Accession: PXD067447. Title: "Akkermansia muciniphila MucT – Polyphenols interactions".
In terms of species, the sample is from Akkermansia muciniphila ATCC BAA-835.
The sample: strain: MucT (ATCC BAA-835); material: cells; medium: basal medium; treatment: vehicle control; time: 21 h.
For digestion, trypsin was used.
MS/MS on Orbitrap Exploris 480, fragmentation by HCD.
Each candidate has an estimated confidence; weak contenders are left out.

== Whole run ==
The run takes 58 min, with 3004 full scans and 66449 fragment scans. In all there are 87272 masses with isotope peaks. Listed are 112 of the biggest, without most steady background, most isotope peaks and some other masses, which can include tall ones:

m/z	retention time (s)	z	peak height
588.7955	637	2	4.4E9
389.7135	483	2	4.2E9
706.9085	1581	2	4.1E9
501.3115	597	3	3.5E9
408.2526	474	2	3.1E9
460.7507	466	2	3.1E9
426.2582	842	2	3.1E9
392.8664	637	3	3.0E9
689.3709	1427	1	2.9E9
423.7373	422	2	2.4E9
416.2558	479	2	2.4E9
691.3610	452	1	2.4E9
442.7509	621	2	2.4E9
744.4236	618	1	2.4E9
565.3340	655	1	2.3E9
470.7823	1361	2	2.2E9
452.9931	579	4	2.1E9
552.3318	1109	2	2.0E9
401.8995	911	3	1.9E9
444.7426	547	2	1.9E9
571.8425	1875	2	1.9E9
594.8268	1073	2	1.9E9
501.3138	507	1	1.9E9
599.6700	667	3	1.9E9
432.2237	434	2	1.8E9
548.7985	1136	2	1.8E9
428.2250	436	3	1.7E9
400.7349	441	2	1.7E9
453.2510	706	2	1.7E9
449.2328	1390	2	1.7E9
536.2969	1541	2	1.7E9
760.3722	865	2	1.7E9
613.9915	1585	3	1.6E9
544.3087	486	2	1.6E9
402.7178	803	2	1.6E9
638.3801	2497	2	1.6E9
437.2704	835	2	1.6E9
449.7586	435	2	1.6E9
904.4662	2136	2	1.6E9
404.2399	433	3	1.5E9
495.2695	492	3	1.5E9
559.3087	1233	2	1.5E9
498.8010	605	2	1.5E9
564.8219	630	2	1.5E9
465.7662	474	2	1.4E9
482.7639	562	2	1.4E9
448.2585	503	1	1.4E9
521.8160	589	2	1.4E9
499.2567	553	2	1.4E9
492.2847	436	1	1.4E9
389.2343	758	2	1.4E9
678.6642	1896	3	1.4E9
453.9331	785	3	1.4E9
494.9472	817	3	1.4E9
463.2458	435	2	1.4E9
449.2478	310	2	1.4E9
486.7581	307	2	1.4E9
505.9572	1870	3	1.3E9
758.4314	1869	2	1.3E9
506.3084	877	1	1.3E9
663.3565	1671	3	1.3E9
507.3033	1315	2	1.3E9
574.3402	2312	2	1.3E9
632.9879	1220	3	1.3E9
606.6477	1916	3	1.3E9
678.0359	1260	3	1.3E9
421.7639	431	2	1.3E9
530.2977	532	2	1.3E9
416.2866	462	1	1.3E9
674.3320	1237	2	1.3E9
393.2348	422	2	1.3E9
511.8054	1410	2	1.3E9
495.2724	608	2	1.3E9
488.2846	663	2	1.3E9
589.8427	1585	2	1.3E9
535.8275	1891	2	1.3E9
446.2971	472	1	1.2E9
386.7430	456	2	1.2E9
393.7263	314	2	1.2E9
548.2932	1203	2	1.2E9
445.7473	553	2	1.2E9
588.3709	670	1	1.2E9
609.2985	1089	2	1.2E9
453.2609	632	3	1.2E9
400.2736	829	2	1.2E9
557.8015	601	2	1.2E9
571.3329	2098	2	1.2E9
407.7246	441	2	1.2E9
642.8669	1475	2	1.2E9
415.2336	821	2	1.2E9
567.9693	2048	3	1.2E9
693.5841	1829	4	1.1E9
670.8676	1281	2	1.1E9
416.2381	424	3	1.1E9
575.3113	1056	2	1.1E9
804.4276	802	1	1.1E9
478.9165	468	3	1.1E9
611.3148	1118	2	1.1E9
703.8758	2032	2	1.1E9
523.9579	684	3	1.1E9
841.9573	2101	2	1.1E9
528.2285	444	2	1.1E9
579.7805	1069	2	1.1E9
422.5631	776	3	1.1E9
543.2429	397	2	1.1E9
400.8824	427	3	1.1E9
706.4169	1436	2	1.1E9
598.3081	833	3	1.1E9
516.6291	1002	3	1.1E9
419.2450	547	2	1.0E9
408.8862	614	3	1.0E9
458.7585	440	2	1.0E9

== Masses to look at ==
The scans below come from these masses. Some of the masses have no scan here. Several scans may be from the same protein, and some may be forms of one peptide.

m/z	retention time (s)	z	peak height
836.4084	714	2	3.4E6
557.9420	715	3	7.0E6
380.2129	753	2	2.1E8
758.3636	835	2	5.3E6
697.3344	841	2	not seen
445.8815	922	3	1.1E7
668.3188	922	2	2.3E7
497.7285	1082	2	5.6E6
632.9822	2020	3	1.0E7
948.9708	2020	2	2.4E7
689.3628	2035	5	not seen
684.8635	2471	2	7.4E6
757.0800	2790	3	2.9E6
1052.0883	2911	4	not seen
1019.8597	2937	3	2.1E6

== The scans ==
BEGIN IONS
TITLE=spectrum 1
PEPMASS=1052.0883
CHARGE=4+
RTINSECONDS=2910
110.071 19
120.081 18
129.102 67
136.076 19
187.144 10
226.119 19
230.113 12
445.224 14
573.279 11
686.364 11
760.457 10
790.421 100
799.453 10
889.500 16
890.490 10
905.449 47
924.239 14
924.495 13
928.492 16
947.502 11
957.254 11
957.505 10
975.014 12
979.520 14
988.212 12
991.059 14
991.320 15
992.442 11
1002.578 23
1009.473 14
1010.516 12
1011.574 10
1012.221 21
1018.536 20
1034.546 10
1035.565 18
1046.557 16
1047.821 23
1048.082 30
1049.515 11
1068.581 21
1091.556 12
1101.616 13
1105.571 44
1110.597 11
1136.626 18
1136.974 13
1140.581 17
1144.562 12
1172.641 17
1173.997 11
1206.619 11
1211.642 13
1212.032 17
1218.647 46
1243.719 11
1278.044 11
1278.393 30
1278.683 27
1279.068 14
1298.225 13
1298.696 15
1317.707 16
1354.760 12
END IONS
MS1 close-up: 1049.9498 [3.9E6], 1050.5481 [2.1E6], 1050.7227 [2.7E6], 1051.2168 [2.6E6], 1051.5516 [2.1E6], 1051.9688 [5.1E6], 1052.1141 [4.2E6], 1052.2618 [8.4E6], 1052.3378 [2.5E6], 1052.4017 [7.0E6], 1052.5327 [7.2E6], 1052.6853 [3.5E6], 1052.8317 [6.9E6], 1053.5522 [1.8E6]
Best candidate: no peptide assigned

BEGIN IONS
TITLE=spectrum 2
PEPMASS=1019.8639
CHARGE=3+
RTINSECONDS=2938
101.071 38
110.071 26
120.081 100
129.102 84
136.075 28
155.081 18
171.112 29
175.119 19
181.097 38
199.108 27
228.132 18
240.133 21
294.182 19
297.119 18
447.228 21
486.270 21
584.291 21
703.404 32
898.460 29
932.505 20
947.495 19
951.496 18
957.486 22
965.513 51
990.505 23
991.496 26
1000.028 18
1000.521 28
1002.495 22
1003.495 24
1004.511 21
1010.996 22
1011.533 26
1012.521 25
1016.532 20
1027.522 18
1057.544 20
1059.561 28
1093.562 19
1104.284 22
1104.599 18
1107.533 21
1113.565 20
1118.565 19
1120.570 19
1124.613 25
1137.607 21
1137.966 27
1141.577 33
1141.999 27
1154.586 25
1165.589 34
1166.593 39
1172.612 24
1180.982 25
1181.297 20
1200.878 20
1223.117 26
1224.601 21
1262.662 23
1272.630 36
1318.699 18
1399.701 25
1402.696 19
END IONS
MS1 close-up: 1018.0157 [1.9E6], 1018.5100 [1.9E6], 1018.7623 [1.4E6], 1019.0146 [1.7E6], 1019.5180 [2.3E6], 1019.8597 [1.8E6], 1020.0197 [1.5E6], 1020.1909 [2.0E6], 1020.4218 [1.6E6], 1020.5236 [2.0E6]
Best candidate: no confident match

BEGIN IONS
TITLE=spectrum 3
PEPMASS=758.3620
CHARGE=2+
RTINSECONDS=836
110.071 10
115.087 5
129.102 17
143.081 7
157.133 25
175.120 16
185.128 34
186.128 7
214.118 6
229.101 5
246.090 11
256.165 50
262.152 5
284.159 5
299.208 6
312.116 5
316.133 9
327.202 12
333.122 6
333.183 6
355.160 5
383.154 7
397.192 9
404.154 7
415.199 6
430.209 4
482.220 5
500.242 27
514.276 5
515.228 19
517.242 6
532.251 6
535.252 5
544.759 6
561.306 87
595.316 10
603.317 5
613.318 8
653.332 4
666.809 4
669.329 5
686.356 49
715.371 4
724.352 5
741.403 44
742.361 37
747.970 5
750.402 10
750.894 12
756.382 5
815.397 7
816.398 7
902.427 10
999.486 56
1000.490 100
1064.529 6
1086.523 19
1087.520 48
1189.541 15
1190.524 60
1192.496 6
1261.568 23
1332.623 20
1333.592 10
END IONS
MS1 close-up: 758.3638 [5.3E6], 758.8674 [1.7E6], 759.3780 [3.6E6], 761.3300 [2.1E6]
Best candidate: ALAACSPSEPQQARS - almost certain, 99%
Identified fragments: 157.133 -> a2, 185.128 -> b2, 246.090 -> int AAC, 256.165 -> b3, 262.152 -> y2, 299.208 -> a4, 327.202 -> b4, 333.122 -> int AACS, 333.183 -> y3, 355.160 -> int EPQ, 430.209 -> b5, 500.242 -> y9^2, 517.242 -> b6, 535.252 -> y10-NH3^2, 669.329 -> y6-NH3, 686.356 -> y6, 815.397 -> y7, 816.398 -> y7 13C, 902.427 -> y8, 999.486 -> y9, 1086.523 -> y10, 1189.541 -> y11

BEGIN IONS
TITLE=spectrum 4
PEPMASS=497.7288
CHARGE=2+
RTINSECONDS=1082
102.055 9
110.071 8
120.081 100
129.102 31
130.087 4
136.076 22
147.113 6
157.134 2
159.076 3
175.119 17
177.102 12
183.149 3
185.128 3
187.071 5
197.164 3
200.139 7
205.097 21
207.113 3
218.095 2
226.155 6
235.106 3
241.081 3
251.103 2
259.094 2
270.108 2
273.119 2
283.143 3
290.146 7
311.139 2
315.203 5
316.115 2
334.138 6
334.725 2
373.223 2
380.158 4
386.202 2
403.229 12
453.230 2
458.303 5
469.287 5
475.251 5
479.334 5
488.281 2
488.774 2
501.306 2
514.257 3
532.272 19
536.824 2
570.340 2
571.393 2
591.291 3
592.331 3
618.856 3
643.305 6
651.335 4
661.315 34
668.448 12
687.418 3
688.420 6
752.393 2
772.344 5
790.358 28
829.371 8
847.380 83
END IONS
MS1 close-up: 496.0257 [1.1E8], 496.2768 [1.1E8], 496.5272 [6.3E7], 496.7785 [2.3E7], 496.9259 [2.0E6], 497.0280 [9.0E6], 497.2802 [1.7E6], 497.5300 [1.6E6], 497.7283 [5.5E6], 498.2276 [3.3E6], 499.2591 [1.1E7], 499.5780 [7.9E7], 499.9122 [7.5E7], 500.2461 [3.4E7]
Best candidate: FGEEELDR - almost certain, 99%
Identified fragments: 102.055 -> imm. E, 120.081 -> imm. F, 159.076 -> int GE-CO, 175.119 -> y1, 177.102 -> a2, 187.071 -> int GE, 205.097 -> b2, 241.081 -> int EE-H2O, 259.094 -> int EE, 273.119 -> y2-NH3, 290.146 -> y2, 316.115 -> int GEE, 334.138 -> b3, 386.202 -> y3-NH3, 403.229 -> y3, 514.257 -> y4-H2O, 532.272 -> y4, 643.305 -> y5-H2O, 661.315 -> y5, 772.344 -> y6-H2O, 790.358 -> y6, 829.371 -> y7-H2O, 847.380 -> y7

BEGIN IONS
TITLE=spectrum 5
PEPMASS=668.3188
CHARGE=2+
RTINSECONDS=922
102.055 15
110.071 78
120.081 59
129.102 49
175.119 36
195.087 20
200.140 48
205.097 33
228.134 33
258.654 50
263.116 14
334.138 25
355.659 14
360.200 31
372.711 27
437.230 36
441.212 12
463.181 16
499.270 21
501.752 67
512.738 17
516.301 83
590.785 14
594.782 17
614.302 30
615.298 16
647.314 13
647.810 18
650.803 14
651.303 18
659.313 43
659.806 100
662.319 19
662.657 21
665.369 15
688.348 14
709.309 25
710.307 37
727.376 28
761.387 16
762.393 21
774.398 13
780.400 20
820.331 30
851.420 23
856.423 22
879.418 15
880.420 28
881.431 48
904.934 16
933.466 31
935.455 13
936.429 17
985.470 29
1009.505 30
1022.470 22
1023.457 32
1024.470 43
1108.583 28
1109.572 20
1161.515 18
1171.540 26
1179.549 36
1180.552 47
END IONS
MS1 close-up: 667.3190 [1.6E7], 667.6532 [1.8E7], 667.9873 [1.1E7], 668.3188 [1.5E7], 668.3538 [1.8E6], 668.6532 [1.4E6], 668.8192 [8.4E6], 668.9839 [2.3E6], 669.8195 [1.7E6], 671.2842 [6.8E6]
Against scan 4, this peptide measures about 341.18 Da heavier. The peaks in common include scan 4's b2, b3 and y1.
Best candidate: FGEEELDRQGR - almost certain, 99%
Identified fragments: 102.055 -> imm. E, 120.081 -> imm. F, 175.119 -> y1, 205.097 -> b2, 334.138 -> b3, 360.200 -> y3, 372.711 -> y6^2, 437.230 -> y7^2, 463.181 -> b4, 499.270 -> y4-NH3, 501.752 -> y8^2, 516.301 -> y4, 594.782 -> y10^2, 614.302 -> y5-NH3, 659.313 -> prec-H2O^2, 659.806 -> prec-NH3^2, 727.376 -> y6-NH3, 820.331 -> b7, 856.423 -> y7-NH3, 985.470 -> y8-NH3, 1161.515 -> b10, 1171.540 -> y10-NH3

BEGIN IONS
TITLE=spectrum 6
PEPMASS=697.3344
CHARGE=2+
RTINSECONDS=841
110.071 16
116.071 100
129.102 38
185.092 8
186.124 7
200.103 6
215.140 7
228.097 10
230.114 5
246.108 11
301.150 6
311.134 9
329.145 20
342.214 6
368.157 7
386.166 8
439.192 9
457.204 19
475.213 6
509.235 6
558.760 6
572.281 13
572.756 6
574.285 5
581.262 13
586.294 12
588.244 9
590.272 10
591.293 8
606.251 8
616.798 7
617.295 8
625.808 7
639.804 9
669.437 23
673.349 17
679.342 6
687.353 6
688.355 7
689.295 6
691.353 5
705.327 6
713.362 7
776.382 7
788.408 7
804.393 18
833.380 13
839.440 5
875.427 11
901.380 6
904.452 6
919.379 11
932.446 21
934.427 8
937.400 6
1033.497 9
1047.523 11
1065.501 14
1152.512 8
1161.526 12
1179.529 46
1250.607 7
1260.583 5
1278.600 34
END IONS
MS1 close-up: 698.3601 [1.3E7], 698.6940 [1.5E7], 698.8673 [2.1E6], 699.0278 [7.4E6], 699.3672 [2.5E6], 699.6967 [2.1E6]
Best candidate: SGTTGAMTTEKNVP - almost certain, 99%
Identified fragments: 116.071 -> y1, 215.140 -> y2, 228.097 -> b3-H2O, 230.114 -> int TGA, 246.108 -> b3, 329.145 -> b4-H2O, 342.214 -> int KNV, 386.166 -> b5-H2O, 457.204 -> b6-H2O, 475.213 -> b6, 581.262 -> b12-H2O^2, 588.244 -> b7-H2O, 590.272 -> b12^2, 606.251 -> b7, 616.798 -> y12-NH3^2, 617.295 -> y12-NH3^2 13C, 639.804 -> b13^2, 689.295 -> b8-H2O, 788.408 -> y7, 919.379 -> b10-H2O, 937.400 -> b10, 1047.523 -> y10, 1065.501 -> b11, 1161.526 -> b12-H2O, 1179.529 -> b12, 1250.607 -> a13, 1260.583 -> b13-H2O, 1278.600 -> b13

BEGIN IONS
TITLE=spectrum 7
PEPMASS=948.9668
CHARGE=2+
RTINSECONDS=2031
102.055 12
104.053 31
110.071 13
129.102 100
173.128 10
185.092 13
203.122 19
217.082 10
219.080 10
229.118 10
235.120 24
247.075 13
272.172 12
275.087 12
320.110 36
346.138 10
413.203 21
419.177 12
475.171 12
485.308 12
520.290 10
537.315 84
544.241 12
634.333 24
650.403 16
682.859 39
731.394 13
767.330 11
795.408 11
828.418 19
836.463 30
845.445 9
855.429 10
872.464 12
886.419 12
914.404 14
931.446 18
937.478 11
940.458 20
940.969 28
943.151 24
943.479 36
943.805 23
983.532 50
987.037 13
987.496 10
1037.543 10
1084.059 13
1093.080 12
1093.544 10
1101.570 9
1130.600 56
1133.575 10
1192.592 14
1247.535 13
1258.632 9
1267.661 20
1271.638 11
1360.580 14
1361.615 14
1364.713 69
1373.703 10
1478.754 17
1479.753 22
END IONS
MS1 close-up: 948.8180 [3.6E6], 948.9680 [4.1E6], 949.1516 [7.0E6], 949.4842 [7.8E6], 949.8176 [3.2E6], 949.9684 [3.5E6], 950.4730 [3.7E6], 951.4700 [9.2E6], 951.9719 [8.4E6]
Best candidate: GMMVNPHFFGEIPPAPR - almost certain, 99%
Identified fragments: 102.055 -> imm. E, 104.053 -> imm. M, 110.071 -> imm. H, 235.120 -> int PH, 272.172 -> y2, 320.110 -> b3, 419.177 -> b4, 520.290 -> y5-NH3, 537.315 -> y5, 634.333 -> y11^2, 650.403 -> y6, 682.859 -> y12^2, 767.330 -> b7, 836.463 -> y8, 914.404 -> b8, 940.458 -> prec-NH3^2, 983.532 -> y9, 1130.600 -> y10, 1247.535 -> b11, 1267.661 -> y11, 1364.713 -> y12, 1478.754 -> y13, 1479.753 -> y13 13C

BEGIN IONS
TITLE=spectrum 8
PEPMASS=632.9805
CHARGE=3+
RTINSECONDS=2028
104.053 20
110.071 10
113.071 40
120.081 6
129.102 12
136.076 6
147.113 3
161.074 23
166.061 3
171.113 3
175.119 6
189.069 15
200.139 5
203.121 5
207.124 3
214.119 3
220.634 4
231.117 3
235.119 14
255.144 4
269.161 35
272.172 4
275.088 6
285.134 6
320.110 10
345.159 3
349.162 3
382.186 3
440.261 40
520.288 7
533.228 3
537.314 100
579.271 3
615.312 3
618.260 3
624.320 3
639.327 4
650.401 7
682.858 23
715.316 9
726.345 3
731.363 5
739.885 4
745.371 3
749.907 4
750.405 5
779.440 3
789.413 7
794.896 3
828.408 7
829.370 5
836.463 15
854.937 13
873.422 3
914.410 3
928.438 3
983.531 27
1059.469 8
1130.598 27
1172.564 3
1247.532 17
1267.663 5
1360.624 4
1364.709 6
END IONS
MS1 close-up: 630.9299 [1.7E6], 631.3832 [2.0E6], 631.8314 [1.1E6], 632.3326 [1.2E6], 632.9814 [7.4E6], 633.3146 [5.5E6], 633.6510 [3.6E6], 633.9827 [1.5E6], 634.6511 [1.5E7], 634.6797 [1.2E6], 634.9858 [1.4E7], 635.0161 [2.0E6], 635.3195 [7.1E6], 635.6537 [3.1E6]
Same neutral mass as scan 7, in a different charge state and at about the same time. Recurring here: that scan's y5, y6, y8, y9, y10, y11, y12 and y12^2.
Best candidate: GMMVNPHFFGEIPPAPR - almost certain, 99%
Identified fragments: 104.053 -> imm. M, 110.071 -> imm. H, 120.081 -> imm. F, 161.074 -> a2, 175.119 -> y1, 189.069 -> b2, 203.121 -> int MV-CO, 207.124 -> int PH-CO, 214.119 -> int VN, 220.634 -> y4^2, 231.117 -> int MV, 235.119 -> int PH, 255.144 -> y2-NH3, 269.161 -> y5^2, 272.172 -> y2, 285.134 -> int HF, 320.110 -> b3, 345.159 -> int MVN, 349.162 -> int NPH, 382.186 -> int PHF, 440.261 -> y4, 520.288 -> y5-NH3, 537.314 -> y5, 650.401 -> y6, 682.858 -> y12^2, 715.316 -> int PHFFGE, 731.363 -> y13-NH3^2, 739.885 -> y13^2, 779.440 -> y7, 789.413 -> y14^2, 836.463 -> y8, 854.937 -> y15^2, 983.531 -> y9, 1130.598 -> y10, 1247.532 -> b11, 1267.663 -> y11, 1360.624 -> b12, 1364.709 -> y12

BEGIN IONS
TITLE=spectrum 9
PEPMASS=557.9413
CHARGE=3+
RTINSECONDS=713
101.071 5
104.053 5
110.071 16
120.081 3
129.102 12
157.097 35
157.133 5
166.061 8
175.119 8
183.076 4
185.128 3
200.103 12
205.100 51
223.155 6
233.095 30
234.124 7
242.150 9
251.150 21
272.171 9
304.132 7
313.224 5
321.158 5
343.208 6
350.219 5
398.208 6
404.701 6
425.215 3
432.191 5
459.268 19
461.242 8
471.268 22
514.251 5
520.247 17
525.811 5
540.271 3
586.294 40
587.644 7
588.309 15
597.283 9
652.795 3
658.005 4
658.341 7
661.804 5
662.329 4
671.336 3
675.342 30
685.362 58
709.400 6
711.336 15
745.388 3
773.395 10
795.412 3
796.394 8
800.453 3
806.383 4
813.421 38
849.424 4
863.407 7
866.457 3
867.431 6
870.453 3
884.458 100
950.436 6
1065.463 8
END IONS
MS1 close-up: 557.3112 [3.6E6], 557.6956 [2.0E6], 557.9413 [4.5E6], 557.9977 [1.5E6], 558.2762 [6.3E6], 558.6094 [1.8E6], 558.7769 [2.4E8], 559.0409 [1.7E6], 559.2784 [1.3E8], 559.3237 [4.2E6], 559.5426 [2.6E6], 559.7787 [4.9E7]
Best candidate: LHVEKDSGMSEGINR - almost certain, 99%
Identified fragments: 104.053 -> imm. M, 110.071 -> imm. H, 175.119 -> y1, 223.155 -> a2, 251.150 -> b2, 350.219 -> b3, 459.268 -> y4, 520.247 -> y14^3, 588.309 -> y5, 597.283 -> y11^2, 652.795 -> y12-H2O^2, 661.804 -> y12^2, 675.342 -> y6, 711.336 -> y13^2, 806.383 -> y7, 863.407 -> y8, 950.436 -> y9, 1065.463 -> y10

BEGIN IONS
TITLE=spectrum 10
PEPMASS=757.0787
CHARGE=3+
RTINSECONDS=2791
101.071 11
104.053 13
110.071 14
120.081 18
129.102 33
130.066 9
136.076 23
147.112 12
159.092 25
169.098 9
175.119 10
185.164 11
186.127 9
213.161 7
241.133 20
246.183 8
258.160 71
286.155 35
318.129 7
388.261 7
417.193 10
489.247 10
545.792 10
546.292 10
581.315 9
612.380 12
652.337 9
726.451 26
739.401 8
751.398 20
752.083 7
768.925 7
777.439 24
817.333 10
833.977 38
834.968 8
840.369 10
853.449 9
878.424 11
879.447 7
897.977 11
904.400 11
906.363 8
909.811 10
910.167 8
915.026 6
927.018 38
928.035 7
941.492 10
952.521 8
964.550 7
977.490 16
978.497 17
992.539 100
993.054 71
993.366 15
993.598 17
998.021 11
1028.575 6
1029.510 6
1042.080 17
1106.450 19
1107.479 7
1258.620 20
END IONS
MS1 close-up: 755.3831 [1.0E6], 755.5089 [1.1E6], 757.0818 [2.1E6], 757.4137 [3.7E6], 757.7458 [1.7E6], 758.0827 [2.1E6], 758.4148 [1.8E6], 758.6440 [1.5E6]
Best candidate: WVMWLNTDDRLLPGALAAVK - almost certain, 99%
Identified fragments: 104.053 -> imm. M, 129.102 -> y1-H2O, 147.112 -> y1, 159.092 -> imm. W, 246.183 -> y2, 258.160 -> a2, 286.155 -> b2, 318.129 -> int MW, 388.261 -> y4, 417.193 -> b3, 612.380 -> y12^2, 726.451 -> y8, 751.398 -> prec-NH3^3, 768.925 -> y15-NH3^2, 777.439 -> y15^2, 833.977 -> y16^2, 927.018 -> y17^2, 941.492 -> b16^2, 992.539 -> y18^2, 1042.080 -> y19^2

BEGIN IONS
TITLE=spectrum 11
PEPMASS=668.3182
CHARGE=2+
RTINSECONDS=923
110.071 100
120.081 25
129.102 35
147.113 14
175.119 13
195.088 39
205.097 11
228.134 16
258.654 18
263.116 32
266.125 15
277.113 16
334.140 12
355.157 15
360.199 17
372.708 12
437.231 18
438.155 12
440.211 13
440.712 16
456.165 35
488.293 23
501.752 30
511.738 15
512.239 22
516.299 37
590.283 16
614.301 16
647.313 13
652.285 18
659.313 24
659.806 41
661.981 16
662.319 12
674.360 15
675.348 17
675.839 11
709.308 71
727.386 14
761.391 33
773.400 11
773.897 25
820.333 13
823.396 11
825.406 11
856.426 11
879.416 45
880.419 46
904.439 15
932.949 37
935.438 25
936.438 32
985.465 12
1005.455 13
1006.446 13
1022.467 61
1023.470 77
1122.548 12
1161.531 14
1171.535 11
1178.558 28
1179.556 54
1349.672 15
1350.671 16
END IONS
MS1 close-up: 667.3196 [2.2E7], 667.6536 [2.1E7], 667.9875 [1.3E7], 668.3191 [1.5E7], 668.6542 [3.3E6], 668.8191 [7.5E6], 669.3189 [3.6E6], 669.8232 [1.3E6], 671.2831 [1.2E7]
Same precursor as scan 5 and at about the same time. Recurring here: scan 5's b3, b7, y1, y3, y4, y6^2, y7^2 and y8^2.
Best candidate: FGEEELDRQGR - almost certain, 99%
Identified fragments: 120.081 -> imm. F, 175.119 -> y1, 205.097 -> b2, 334.140 -> b3, 360.199 -> y3, 372.708 -> y6^2, 437.231 -> y7^2, 501.752 -> y8^2, 516.299 -> y4, 614.301 -> y5-NH3, 659.313 -> prec-H2O^2, 659.806 -> prec-NH3^2, 727.386 -> y6-NH3, 820.333 -> b7, 856.426 -> y7-NH3, 985.465 -> y8-NH3, 1171.535 -> y10-NH3

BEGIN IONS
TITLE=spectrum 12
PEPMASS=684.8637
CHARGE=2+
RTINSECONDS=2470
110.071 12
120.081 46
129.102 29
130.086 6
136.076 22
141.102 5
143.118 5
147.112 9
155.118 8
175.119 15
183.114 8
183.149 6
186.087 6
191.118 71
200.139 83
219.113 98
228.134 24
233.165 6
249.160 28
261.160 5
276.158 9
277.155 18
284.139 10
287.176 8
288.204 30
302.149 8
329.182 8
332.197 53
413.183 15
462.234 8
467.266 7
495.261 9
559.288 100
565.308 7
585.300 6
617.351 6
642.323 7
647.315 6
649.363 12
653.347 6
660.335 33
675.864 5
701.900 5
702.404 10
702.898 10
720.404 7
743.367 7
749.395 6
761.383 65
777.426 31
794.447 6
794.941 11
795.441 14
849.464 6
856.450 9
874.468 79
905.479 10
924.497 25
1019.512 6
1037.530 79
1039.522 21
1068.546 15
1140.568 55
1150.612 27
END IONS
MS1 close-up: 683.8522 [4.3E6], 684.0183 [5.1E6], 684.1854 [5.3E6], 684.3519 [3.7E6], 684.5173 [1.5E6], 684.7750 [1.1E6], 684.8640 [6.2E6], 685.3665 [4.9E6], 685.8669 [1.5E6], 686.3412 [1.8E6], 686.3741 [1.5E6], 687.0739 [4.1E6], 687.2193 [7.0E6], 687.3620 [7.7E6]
Best candidate: AFLYLTTPWEK - almost certain, 99%
Identified fragments: 120.081 -> imm. F, 129.102 -> y1-H2O, 130.086 -> y1-NH3, 136.076 -> imm. Y, 147.112 -> y1, 191.118 -> a2, 219.113 -> b2, 233.165 -> int FL-CO, 249.160 -> int LY-CO, 261.160 -> int FL, 276.158 -> y2, 277.155 -> int LY, 284.139 -> int PW, 332.197 -> b3, 413.183 -> int PWE, 462.234 -> y3, 467.266 -> a4, 495.261 -> b4, 559.288 -> y4, 642.323 -> y5-H2O, 660.335 -> y5, 675.864 -> prec-H2O^2, 743.367 -> y6-H2O, 761.383 -> y6, 856.450 -> y7-H2O, 874.468 -> y7, 1019.512 -> y8-H2O, 1037.530 -> y8, 1150.612 -> y9
Probable second peptide in the scan: NITDFGAFVDLR/2 at m/z 684.35, with 175.119 -> y1, 228.134 -> b2, 288.204 -> y2, 329.182 -> b3, 649.363 -> y5, 720.404 -> y6, 777.426 -> y7, 924.497 -> y8, 1039.522 -> y9, 1140.568 -> y10

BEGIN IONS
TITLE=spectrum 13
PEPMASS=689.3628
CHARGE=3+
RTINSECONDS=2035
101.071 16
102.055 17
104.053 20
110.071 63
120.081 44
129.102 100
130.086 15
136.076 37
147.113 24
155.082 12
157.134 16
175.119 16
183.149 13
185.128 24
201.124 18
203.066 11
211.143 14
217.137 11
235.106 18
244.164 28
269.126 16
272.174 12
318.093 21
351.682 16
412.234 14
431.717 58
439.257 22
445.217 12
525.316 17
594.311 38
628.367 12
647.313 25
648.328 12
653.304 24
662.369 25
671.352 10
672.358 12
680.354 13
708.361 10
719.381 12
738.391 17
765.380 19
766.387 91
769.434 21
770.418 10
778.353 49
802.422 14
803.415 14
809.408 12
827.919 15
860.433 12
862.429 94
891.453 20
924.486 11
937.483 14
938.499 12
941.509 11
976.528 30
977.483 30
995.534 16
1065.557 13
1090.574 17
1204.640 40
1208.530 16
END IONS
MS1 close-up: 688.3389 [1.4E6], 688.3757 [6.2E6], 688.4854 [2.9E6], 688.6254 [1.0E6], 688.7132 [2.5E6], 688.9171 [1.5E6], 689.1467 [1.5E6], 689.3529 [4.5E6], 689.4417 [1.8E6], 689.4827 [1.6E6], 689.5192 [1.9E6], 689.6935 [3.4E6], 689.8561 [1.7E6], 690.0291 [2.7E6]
Best candidate: RADYFLPLLDPGNPAHNR - highly likely, 90%
Identified fragments: 110.071 -> imm. H, 120.081 -> imm. F, 136.076 -> imm. Y, 175.119 -> y1, 269.126 -> int PGN, 431.717 -> y8^2, 439.257 -> int PLLD, 594.311 -> y5, 653.304 -> b5, 671.352 -> b12-NH3^2, 708.361 -> y6, 738.391 -> a6, 765.380 -> y7, 766.387 -> b6, 862.429 -> y8, 937.483 -> b17-H2O^2, 976.528 -> b8, 1204.640 -> b10

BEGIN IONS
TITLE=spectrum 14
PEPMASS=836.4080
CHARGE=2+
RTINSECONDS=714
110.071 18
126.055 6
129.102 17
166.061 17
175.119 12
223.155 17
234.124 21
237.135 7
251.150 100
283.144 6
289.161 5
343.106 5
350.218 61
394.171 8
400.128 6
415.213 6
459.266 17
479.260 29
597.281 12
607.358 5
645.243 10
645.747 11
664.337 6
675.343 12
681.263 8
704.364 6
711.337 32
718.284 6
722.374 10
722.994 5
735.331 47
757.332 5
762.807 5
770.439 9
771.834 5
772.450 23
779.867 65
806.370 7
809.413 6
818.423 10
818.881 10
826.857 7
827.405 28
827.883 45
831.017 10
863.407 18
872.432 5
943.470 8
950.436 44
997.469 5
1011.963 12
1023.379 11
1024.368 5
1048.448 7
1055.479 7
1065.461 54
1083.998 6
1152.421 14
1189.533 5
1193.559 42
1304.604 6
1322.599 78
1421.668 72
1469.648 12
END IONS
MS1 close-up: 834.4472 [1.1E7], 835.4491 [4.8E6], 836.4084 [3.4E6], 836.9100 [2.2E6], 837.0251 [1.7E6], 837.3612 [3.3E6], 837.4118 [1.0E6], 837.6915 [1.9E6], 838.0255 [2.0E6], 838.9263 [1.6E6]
Same neutral mass as scan 9, in a different charge state and at about the same time. The peaks in common include that scan's y1, y4, y6, y8, y9, y10, y11^2 and y13^2.
Best candidate: LHVEKDSGMSEGINR - almost certain, 99%
Identified fragments: 110.071 -> imm. H, 175.119 -> y1, 223.155 -> a2, 237.135 -> int HV, 251.150 -> b2, 289.161 -> y2, 350.218 -> b3, 459.266 -> y4, 479.260 -> b4, 597.281 -> y11^2, 607.358 -> b5, 675.343 -> y6, 704.364 -> b6-H2O, 711.337 -> y13^2, 722.374 -> b6, 779.867 -> y14^2, 809.413 -> b7, 827.405 -> prec-H2O^2, 863.407 -> y8, 950.436 -> y9, 997.469 -> b9, 1065.461 -> y10, 1193.559 -> y11, 1322.599 -> y12, 1421.668 -> y13

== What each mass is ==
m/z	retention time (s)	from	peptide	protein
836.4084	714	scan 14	LHVEKDSGMSEGINR	Glycosyl transferase family 2 (B2ULL4)
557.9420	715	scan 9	LHVEKDSGMSEGINR	Glycosyl transferase family 2 (B2ULL4)
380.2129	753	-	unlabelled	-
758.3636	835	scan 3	ALAACSPSEPQQARS	Glycosyltransferase (B2UQP1)
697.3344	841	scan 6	SGTTGAMTTEKNVP	Lipoprotein (B2UNU9)
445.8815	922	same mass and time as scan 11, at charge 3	FGEEELDRQGR	Glycosyltransferase (B2UQP1)
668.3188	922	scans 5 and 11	FGEEELDRQGR	Glycosyltransferase (B2UQP1)
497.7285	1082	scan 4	FGEEELDR	Glycosyltransferase (B2UQP1)
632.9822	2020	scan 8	GMMVNPHFFGEIPPAPR	Glycosyltransferase (B2UQP1)
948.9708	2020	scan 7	GMMVNPHFFGEIPPAPR	Glycosyltransferase (B2UQP1)
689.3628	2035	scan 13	RADYFLPLLDPGNPAHNR	Glycosyltransferase (B2UQP1)
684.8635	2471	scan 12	AFLYLTTPWEK	Glycosyl transferase family 2 (B2ULL4)
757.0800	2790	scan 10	WVMWLNTDDRLLPGALAAVK	Glycosyl transferase family 2 (B2ULL4)
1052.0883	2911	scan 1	unlabelled	-
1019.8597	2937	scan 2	unlabelled	-

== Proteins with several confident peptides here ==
- Scans 3, 4, 5, 7, 8, 11 and 13: 5 peptides of Glycosyltransferase (Amuc_0944, B2UQP1). These scans cover residues 172-182, 192-208, 283-300 and 385-399 of its 399 residues.
- Scans 9, 10, 12 and 14: 3 peptides of Glycosyl transferase family 2 (Amuc_1581, B2ULL4). These scans cover residues 60-74, 83-102 and 263-273 of its 273 residues.